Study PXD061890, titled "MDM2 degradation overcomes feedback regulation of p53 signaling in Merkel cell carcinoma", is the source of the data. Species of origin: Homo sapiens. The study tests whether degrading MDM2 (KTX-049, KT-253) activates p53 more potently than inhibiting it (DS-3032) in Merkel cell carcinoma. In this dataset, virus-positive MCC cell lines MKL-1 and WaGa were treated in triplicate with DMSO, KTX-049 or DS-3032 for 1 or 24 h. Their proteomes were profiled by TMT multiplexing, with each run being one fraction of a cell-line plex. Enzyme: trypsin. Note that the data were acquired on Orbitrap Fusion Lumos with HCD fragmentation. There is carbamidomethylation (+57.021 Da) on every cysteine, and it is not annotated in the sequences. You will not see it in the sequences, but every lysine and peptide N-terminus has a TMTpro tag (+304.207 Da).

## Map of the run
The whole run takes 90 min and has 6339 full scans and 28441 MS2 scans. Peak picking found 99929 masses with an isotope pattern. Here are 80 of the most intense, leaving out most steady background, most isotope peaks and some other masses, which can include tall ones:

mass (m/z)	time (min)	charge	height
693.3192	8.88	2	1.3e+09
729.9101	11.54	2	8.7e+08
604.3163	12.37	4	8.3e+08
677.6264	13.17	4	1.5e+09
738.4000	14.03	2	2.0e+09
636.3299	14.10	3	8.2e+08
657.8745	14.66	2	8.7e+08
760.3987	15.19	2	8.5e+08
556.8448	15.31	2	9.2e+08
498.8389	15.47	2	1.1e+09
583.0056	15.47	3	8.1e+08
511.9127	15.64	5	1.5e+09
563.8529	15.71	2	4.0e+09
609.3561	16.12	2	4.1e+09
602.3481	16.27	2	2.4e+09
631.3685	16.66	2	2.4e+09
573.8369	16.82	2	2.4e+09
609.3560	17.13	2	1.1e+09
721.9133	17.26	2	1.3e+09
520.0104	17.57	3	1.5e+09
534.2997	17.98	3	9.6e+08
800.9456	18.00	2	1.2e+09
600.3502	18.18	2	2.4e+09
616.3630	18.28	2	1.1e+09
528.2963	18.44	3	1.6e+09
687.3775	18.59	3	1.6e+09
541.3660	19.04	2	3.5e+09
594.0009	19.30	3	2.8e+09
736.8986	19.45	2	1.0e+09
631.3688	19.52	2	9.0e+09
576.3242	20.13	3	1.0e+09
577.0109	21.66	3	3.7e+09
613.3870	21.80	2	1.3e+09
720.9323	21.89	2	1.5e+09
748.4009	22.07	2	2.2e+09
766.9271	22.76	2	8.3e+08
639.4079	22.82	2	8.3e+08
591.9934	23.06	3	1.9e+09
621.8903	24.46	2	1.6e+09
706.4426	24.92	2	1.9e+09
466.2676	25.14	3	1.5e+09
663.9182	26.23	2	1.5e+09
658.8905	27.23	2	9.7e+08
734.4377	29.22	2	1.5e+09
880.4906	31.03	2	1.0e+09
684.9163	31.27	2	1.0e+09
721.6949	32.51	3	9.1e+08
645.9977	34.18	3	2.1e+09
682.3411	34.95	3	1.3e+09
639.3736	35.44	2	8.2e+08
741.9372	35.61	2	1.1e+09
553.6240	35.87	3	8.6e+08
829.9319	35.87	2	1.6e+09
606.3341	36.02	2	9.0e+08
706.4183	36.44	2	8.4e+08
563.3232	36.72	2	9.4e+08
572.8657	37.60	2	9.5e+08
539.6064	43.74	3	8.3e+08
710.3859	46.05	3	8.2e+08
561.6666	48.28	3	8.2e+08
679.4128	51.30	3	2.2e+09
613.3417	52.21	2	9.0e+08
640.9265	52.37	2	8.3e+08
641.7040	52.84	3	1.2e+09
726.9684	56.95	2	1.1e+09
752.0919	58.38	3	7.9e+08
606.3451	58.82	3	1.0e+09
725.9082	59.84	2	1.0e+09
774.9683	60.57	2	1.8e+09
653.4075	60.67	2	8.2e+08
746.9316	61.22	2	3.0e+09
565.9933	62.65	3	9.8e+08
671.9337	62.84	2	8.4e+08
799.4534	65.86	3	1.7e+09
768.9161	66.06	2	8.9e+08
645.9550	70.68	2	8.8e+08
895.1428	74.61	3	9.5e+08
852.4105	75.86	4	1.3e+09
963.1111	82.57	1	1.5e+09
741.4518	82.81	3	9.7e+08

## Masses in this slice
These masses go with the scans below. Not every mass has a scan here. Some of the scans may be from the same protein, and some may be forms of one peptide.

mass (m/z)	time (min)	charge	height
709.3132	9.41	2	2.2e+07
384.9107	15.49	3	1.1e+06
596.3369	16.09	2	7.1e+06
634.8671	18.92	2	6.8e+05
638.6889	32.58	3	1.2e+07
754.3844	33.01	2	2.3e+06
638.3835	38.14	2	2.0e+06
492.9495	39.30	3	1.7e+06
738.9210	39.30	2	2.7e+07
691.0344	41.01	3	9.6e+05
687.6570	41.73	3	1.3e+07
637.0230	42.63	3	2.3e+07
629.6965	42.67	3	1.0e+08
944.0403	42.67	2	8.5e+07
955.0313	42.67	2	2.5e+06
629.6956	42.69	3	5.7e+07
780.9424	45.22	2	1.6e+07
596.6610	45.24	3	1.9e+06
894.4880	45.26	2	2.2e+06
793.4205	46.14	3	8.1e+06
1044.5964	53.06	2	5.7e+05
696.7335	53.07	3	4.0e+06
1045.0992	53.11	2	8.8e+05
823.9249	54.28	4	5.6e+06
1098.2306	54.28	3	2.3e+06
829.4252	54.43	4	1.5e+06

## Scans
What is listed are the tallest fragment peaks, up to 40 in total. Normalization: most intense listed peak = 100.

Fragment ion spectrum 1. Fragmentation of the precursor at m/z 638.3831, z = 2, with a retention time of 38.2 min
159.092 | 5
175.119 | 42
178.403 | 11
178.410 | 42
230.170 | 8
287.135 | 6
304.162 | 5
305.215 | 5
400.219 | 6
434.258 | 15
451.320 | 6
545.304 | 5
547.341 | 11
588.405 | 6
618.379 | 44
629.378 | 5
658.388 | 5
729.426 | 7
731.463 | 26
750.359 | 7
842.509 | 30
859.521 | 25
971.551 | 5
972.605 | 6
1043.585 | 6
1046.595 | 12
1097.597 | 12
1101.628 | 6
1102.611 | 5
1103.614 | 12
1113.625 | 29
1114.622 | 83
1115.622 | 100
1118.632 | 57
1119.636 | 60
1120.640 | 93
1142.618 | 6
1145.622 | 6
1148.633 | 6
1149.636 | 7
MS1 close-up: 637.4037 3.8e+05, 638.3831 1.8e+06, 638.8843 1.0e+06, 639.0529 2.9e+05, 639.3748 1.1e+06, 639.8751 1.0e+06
Peak assignments: 175.119 (y1), 287.135 (y2-17), 304.162 (y2), 305.215 (intact tag), 400.219 (y3-17), 434.258 (b1), 545.304 (y4), 547.341 (b2), 618.379 (b3), 629.378 (p-18^2), 658.388 (y5), 729.426 (y6), 731.463 (b4), 842.509 (y7), 859.521 (b5), 972.605 (b6)
Candidate: ELAIQIER
Match confidence: 99%
From: Probable ATP-dependent RNA helicase DDX59 (DDX59, Q5T1V6)

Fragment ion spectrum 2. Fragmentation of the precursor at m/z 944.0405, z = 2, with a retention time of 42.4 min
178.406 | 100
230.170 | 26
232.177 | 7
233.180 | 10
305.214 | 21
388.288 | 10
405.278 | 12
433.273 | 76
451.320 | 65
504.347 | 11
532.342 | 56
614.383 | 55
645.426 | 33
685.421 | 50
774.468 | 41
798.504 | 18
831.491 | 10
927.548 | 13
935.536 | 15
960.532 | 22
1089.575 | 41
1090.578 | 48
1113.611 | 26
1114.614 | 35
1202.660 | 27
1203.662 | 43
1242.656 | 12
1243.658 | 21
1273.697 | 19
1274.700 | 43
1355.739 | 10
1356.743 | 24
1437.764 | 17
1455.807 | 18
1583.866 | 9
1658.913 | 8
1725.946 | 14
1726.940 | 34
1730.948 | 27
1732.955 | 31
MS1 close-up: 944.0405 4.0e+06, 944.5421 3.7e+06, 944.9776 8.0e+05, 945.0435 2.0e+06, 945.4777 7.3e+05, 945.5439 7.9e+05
Peak assignments: 305.214 (intact tag), 405.278 (a1), 433.273 (b1), 451.320 (y1), 504.347 (a2), 532.342 (b2), 614.383 (y2), 645.426 (b3), 685.421 (y3), 774.468 (b4), 798.504 (y4), 831.491 (b5), 927.548 (y5), 960.532 (b6), 1089.575 (b7), 1090.578 (b7 isotope), 1113.611 (y7), 1114.614 (y7 isotope), 1202.660 (b8), 1242.656 (y8), 1273.697 (b9), 1355.739 (y9)
Candidate: QVLEGEEIAYK
Match confidence: 99%
From: Lamin-B2 (LMNB2, Q03252)

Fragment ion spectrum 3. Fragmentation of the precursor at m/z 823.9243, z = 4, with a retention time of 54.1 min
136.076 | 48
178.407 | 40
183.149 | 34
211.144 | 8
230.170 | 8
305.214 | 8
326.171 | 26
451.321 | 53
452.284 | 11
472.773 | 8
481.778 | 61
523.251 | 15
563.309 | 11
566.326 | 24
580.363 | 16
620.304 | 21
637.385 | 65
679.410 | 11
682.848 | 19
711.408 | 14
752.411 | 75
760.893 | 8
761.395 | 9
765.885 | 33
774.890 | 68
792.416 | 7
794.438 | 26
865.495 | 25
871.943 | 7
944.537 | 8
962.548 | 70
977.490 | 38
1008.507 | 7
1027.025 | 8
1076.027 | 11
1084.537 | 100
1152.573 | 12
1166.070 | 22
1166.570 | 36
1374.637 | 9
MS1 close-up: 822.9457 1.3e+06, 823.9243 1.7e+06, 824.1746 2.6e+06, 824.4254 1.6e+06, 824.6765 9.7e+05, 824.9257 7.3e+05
Peak assignments: 136.076 (Imm-Y), 183.149 (internal PL-28), 211.144 (internal PL), 305.214 (intact tag), 326.171 (internal PLD), 451.321 (y1), 452.284 (b1), 472.773 (y6-18^2), 481.778 (y6^2), 523.251 (internal PPNVD), 563.309 (y7^2), 566.326 (b2), 580.363 (y2), 620.304 (internal PPPNVD), 637.385 (y3), 679.410 (b3), 682.848 (b9^2), 752.411 (y4), 765.885 (b11-18^2), 774.890 (b11^2), 794.438 (b4), 865.495 (y5), 871.943 (b13^2), 944.537 (y6-18), 962.548 (y6), 977.490 (b15^2), 1027.025 (b16^2), 1076.027 (b17-17^2), 1084.537 (b17^2), 1166.070 (b18^2), 1166.570 (b18^2 isotope)
Candidate: FNIDGNNERPSPPPNVDYPLDGEK
Match confidence: 99%
From: Actin-related protein 10 (ACTR10, Q9NZ32)

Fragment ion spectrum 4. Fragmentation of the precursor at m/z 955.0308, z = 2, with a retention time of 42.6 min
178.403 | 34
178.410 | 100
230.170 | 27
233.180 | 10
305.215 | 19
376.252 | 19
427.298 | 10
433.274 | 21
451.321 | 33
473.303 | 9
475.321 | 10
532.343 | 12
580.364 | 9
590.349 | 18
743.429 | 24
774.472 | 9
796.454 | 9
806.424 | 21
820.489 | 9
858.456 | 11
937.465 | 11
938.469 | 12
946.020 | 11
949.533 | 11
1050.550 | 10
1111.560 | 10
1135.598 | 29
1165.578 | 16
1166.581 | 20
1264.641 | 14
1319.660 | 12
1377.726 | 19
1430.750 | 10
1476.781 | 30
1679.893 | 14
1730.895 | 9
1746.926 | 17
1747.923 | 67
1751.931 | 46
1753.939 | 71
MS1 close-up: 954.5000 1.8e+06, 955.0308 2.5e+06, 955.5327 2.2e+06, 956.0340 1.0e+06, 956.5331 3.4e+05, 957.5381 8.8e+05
Relative to scan 2, the neutral mass is about 21.98 Da heavier. Shared peaks include scan 2's b1, b2, b4 and y1. Shifted by that mass: that scan's b7 to 1111.560, y5 to 949.533, y7 to 1135.598, y8 to 1264.641, y9 to 1377.726.
Peak assignments: 305.215 (intact tag), 433.274 (b1), 451.321 (y1), 532.343 (b2), 774.472 (b4), 946.020 (p-18^2), 949.533 (y5), 1111.560 (b7), 1135.598 (y7), 1264.641 (y8), 1377.726 (y9), 1476.781 (y10)
Candidate: QVLEGEEIAYK with a sodium ion in place of a proton (+21.982 Da); the site is not settled
Match confidence: 90%
From: Lamin-B2 (LMNB2, Q03252)

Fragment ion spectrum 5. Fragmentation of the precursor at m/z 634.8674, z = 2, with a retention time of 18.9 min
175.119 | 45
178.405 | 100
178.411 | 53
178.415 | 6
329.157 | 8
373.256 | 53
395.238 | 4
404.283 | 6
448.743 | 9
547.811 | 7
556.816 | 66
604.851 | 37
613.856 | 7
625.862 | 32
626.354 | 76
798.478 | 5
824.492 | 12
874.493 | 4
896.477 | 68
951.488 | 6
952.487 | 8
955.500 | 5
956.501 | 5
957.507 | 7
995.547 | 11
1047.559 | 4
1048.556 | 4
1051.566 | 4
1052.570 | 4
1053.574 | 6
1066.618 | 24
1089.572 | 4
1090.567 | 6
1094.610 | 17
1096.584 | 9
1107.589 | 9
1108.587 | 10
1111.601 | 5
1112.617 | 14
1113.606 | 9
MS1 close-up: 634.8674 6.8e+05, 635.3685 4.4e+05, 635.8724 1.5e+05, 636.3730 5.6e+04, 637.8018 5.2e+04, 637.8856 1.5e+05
Peak assignments: nothing assigned
Candidate: no peptide assigned

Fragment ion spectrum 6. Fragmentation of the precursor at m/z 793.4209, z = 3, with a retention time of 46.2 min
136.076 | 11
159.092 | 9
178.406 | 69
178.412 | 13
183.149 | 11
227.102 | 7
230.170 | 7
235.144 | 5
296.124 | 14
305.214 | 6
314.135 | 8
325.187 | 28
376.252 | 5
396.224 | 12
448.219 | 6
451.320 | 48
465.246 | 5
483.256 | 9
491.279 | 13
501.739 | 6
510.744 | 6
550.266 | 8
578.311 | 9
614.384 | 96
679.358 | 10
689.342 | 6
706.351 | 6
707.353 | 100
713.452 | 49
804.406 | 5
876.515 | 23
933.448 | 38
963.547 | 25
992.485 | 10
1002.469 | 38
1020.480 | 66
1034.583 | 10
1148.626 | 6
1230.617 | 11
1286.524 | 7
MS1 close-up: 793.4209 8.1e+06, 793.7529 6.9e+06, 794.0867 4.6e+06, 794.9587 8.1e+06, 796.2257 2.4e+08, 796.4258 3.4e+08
Peak assignments: 136.076 (Imm-Y), 227.102 (internal EP), 296.124 (internal SEP-18), 305.214 (intact tag), 314.135 (internal SEP), 325.187 (internal PLN), 376.252 (b1), 396.224 (internal PLNA), 451.320 (y1), 483.256 (internal PLNAS), 491.279 (b2), 578.311 (b3), 614.384 (y2), 679.358 (a4), 689.342 (b4-18), 707.353 (b4), 713.452 (y3), 804.406 (b5), 876.515 (y4), 933.448 (b6), 963.547 (y5), 992.485 (a7), 1002.469 (b7-18), 1020.480 (b7), 1034.583 (y6), 1148.626 (y7), 1230.617 (b9)
Candidate: ADSEPESPLNASYVYK
Match confidence: 99%
From: Probable ATP-dependent RNA helicase DDX59 (DDX59, Q5T1V6)

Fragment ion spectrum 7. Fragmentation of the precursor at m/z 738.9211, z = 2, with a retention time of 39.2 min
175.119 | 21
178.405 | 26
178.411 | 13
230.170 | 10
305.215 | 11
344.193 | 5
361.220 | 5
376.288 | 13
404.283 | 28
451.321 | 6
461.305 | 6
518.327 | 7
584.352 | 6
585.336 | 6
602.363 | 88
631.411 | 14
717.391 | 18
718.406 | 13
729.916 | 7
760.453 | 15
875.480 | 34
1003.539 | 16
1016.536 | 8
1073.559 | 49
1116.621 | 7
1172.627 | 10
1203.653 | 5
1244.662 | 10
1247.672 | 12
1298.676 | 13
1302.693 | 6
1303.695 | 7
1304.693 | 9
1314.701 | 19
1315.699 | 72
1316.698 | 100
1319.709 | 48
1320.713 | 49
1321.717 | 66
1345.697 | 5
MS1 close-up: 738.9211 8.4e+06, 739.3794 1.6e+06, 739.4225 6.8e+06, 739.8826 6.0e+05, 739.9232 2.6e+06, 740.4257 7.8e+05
Peak assignments: 175.119 (y1), 305.215 (intact tag), 344.193 (y3-17), 361.220 (y3), 376.288 (a1), 404.283 (b1), 461.305 (b2), 518.327 (b3), 584.352 (y5-18), 585.336 (y5-17), 602.363 (y5), 631.411 (b4), 717.391 (y6), 729.916 (p-18^2), 760.453 (b5), 875.480 (b6), 1003.539 (b7), 1016.536 (y9), 1073.559 (y10), 1116.621 (b8), 1203.653 (b9)
Candidate: VGGLEDQLSVR
Match confidence: 99%
From: Cytokine receptor-like factor 1 (CRLF1, O75462)

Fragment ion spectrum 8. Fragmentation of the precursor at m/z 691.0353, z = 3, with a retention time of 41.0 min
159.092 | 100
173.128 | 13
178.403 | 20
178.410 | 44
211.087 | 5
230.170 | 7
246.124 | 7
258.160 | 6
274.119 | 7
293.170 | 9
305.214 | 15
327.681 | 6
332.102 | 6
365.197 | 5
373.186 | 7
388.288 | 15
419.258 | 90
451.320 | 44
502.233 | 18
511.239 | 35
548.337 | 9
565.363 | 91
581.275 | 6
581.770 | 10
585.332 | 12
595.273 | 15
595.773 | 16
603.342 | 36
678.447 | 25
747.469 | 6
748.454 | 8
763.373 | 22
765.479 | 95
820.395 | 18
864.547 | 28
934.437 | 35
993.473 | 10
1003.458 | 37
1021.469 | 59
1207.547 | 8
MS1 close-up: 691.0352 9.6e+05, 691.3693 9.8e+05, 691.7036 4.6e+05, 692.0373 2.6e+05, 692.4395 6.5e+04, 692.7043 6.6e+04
Peak assignments: 159.092 (Imm-W), 246.124 (internal SW-28), 274.119 (internal SW), 305.214 (intact tag), 332.102 (internal CGN), 373.186 (internal SWV), 419.258 (b1), 451.320 (y1), 548.337 (y2-17), 565.363 (y2), 585.332 (b3-18), 603.342 (b3), 678.447 (y3), 747.469 (y4-18), 748.454 (y4-17), 763.373 (b4), 765.479 (y4), 820.395 (b5), 864.547 (y5), 934.437 (b6), 993.473 (a7), 1003.458 (b7-18), 1021.469 (b7), 1207.547 (b8)
Candidate: NPSCGNSWVSLNK
Match confidence: 99%
From: NHS-like protein 2 (NHSL2, Q5HYW2)

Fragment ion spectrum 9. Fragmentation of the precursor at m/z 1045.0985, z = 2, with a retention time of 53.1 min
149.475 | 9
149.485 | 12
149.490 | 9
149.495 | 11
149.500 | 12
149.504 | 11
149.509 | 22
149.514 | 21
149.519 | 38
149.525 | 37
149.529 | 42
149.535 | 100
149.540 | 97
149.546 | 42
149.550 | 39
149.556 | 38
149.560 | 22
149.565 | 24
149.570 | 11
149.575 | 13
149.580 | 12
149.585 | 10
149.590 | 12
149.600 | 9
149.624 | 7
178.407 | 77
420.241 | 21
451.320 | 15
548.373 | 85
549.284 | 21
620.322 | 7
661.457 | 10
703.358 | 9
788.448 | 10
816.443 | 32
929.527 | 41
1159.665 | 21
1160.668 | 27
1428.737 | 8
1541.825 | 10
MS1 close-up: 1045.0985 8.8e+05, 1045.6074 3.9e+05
Peak assignments: 420.241 (b1), 451.320 (y1), 548.373 (y2), 549.284 (b2), 661.457 (y3), 703.358 (b4), 788.448 (a5), 816.443 (b5), 929.527 (b6), 1159.665 (y9), 1160.668 (y9 isotope)
Candidate: DEPGLLPEGGSALPK with an M+1 precursor
Match confidence: 99%
From: NHS-like protein 2 (NHSL2, Q5HYW2)

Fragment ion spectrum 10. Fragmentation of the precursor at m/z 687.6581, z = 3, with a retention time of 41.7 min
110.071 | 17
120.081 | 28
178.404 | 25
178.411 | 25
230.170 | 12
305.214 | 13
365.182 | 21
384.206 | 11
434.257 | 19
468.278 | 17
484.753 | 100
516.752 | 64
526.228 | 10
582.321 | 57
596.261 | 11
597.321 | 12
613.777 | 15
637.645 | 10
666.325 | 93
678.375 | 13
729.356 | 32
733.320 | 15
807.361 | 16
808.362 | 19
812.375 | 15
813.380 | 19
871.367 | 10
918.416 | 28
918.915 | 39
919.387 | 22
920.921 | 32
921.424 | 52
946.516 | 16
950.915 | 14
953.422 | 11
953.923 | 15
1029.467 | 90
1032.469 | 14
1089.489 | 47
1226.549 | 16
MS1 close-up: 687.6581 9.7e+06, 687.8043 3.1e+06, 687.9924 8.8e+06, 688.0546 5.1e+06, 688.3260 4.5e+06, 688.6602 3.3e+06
Peak assignments: nothing assigned
Candidate: no reliable match

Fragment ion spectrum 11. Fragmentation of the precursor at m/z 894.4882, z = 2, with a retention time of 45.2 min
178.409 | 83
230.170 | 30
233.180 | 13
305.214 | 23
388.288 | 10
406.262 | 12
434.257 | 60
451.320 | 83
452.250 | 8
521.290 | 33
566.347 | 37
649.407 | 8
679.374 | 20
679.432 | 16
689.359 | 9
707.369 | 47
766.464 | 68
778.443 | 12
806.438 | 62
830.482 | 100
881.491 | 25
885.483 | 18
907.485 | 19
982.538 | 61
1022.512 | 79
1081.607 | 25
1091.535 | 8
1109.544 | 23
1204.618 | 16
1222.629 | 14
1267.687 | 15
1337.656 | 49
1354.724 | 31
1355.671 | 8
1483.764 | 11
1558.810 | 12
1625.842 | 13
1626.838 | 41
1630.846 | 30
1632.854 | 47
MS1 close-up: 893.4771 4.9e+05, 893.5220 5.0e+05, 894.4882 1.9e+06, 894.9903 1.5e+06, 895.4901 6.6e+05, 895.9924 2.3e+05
Peak assignments: 305.214 (intact tag), 406.262 (a1), 434.257 (b1), 451.320 (y1), 521.290 (b2), 566.347 (y2), 679.374 (a3), 679.432 (y3), 689.359 (b3-18), 707.369 (b3), 766.464 (y4), 778.443 (a4), 806.438 (b4), 881.491 (y5), 885.483 (p-18^2), 907.485 (b5), 982.538 (y6), 1022.512 (b6), 1081.607 (y7), 1091.535 (b7-18), 1109.544 (b7), 1204.618 (b8-18), 1222.629 (b8), 1267.687 (y8), 1337.656 (b9), 1354.724 (y9)
Candidate: ESWVTDSIDK
Match confidence: 99%
From: DNA ligase 4 (LIG4, P49917)

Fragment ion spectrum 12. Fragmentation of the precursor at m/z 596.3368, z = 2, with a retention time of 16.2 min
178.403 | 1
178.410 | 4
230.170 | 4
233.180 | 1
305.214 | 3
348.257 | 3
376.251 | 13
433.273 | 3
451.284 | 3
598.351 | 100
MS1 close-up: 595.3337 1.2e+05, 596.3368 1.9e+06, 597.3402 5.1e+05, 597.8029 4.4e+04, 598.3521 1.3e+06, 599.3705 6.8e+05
Peak assignments: nothing assigned
Candidate: no reliable match

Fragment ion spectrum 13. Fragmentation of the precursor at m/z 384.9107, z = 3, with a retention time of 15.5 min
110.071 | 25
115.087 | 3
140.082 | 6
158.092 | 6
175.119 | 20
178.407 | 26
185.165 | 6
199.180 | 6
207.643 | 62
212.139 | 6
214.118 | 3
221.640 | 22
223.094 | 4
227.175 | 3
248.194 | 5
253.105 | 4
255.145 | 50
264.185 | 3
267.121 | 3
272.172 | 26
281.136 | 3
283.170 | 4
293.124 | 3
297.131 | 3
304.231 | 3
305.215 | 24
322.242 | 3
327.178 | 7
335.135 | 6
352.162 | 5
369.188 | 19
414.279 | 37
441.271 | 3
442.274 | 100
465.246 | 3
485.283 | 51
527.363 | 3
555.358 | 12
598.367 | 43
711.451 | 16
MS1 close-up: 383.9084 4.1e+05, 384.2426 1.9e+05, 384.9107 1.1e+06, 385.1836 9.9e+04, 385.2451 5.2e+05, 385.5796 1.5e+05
Peak assignments: 110.071 (Imm-H), 158.092 (y1-17), 175.119 (y1), 199.180 (internal LL-28), 214.118 (internal VN), 221.640 (b1^2), 227.175 (internal LL), 255.145 (y2-17), 272.172 (y2), 305.215 (intact tag), 369.188 (y3-17), 414.279 (a1), 442.274 (b1), 485.283 (y4), 527.363 (a2), 555.358 (b2), 598.367 (y5), 711.451 (y6)
Candidate: HLLVNPR
Match confidence: 99%
From: Actin-related protein 10 (ACTR10, Q9NZ32)

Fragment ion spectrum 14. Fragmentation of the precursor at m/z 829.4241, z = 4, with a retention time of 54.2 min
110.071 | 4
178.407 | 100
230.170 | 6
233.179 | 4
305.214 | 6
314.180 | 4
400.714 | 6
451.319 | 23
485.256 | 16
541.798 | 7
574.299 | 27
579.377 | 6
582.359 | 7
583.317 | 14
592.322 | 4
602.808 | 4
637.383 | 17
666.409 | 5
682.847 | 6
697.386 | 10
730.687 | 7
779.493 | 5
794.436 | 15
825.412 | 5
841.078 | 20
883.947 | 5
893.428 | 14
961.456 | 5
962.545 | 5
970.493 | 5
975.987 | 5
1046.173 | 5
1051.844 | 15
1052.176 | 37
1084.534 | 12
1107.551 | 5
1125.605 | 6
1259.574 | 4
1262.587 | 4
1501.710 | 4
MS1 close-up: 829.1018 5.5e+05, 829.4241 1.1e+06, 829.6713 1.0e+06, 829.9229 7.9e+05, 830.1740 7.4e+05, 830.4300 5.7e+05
Peak assignments: 305.214 (intact tag), 451.319 (y1), 574.299 (y7^2), 637.383 (y3), 682.847 (b9^2), 794.436 (b4), 841.078 (y20^3), 883.947 (y13^2), 975.987 (y15^2), 1084.534 (b17^2)
Candidate: FNIDGNNERPSPPPNVDYPLDGEK with a sodium ion in place of a proton (+21.982 Da); the site is not settled
Match confidence: 40%
From: Actin-related protein 10 (ACTR10, Q9NZ32), if the peptide is right

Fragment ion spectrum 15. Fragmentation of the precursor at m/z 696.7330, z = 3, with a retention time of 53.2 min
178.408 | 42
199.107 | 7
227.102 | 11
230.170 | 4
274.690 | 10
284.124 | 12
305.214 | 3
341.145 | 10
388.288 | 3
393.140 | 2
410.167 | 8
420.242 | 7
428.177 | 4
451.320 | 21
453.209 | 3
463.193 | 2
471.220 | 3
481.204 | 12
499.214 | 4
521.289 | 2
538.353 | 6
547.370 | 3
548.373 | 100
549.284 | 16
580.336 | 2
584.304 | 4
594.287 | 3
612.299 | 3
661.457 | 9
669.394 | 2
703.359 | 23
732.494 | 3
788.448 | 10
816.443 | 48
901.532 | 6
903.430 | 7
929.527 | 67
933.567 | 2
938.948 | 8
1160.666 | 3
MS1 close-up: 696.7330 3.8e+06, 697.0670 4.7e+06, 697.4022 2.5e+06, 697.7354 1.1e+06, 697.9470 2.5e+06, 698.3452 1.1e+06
Peak assignments: 199.107 (internal EP-28), 227.102 (internal EP), 274.690 (y2^2), 284.124 (internal EPG), 305.214 (intact tag), 341.145 (internal PEGG), 420.242 (b1), 428.177 (internal PEGGS), 451.320 (y1), 499.214 (internal PEGGSA), 521.289 (a2), 548.373 (y2), 549.284 (b2), 580.336 (y9^2), 661.457 (y3), 703.359 (b4), 732.494 (y4), 788.448 (a5), 816.443 (b5), 901.532 (a6), 929.527 (b6), 933.567 (y7)
Candidate: DEPGLLPEGGSALPK
Match confidence: 99%
From: NHS-like protein 2 (NHSL2, Q5HYW2)

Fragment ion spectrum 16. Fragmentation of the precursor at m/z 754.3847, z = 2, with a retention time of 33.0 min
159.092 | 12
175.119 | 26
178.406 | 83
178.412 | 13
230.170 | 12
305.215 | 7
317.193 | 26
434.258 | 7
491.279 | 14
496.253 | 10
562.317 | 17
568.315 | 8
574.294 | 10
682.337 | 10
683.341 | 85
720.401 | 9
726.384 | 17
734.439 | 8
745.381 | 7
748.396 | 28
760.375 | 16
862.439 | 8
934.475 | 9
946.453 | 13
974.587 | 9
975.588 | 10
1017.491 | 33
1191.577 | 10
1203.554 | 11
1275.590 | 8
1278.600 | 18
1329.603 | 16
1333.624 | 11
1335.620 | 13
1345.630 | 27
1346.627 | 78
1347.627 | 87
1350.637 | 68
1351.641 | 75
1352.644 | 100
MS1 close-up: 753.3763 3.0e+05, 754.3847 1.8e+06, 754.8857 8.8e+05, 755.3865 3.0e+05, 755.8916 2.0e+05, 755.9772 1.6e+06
Peak assignments: 159.092 (Imm-W), 175.119 (y1), 305.215 (intact tag), 317.193 (y3), 491.279 (b2), 562.317 (b3), 574.294 (y6), 720.401 (a4), 745.381 (p-18^2), 748.396 (b4), 760.375 (y7), 934.475 (b5), 946.453 (y8), 1017.491 (y9), 1191.577 (b8)
Candidate: GEAWWGAEAAR
Match confidence: 99%
From: ADP-ribosylation factor-like protein 10 (ARL10, Q8N8L6)

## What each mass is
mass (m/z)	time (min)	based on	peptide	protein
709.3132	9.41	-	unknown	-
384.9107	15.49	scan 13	HLLVNPR	ACTR10
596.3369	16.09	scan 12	unknown	-
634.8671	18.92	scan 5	unknown	-
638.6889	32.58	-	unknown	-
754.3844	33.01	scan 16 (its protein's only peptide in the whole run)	GEAWWGAEAAR	ARL10 (rests on one peptide)
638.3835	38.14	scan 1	ELAIQIER	DDX59
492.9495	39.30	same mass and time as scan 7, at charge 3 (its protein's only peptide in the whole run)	VGGLEDQLSVR	CRLF1 (rests on one peptide)
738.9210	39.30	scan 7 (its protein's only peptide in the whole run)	VGGLEDQLSVR	CRLF1 (rests on one peptide)
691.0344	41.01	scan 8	NPSCGNSWVSLNK	NHSL2
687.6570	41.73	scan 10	unknown	-
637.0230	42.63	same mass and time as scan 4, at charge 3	QVLEGEEIAYK plus a sodium ion in place of a proton (+21.982 Da), site not determined	LMNB2
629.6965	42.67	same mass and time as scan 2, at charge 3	QVLEGEEIAYK	LMNB2
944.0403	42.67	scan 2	QVLEGEEIAYK	LMNB2
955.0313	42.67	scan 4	QVLEGEEIAYK and a sodium ion in place of a proton (+21.982 Da), position not fixed by the fragments	LMNB2
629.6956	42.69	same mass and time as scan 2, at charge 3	QVLEGEEIAYK	LMNB2
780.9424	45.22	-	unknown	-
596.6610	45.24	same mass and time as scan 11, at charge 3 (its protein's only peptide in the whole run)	ESWVTDSIDK	LIG4 (rests on one peptide)
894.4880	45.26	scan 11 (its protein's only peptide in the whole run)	ESWVTDSIDK	LIG4 (rests on one peptide)
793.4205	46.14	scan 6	ADSEPESPLNASYVYK	DDX59
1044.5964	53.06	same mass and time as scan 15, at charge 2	DEPGLLPEGGSALPK	NHSL2
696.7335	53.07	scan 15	DEPGLLPEGGSALPK	NHSL2
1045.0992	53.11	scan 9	DEPGLLPEGGSALPK with an M+1 precursor	NHSL2
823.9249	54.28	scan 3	FNIDGNNERPSPPPNVDYPLDGEK	ACTR10
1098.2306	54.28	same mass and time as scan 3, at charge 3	FNIDGNNERPSPPPNVDYPLDGEK	ACTR10
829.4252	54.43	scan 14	FNIDGNNERPSPPPNVDYPLDGEK plus a sodium ion in place of a proton (+21.982 Da), site not determined (only a guess)	ACTR10, if the peptide is right

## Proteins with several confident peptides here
- Scans 1 and 6: 2 peptides of Probable ATP-dependent RNA helicase DDX59 (DDX59, Q5T1V6). These scans cover residues 154-169 and 282-289 of its 619 residues.
- Scans 3 and 13: 2 peptides of Actin-related protein 10 (ACTR10, Q9NZ32). These scans cover residues 79-85 and 231-254 of its 417 residues. Scan 14 may belong here too.
- Scans 8, 9 and 15: 2 peptides of NHS-like protein 2 (NHSL2, Q5HYW2). These scans cover residues 417-429 and 580-594 of its 1225 residues.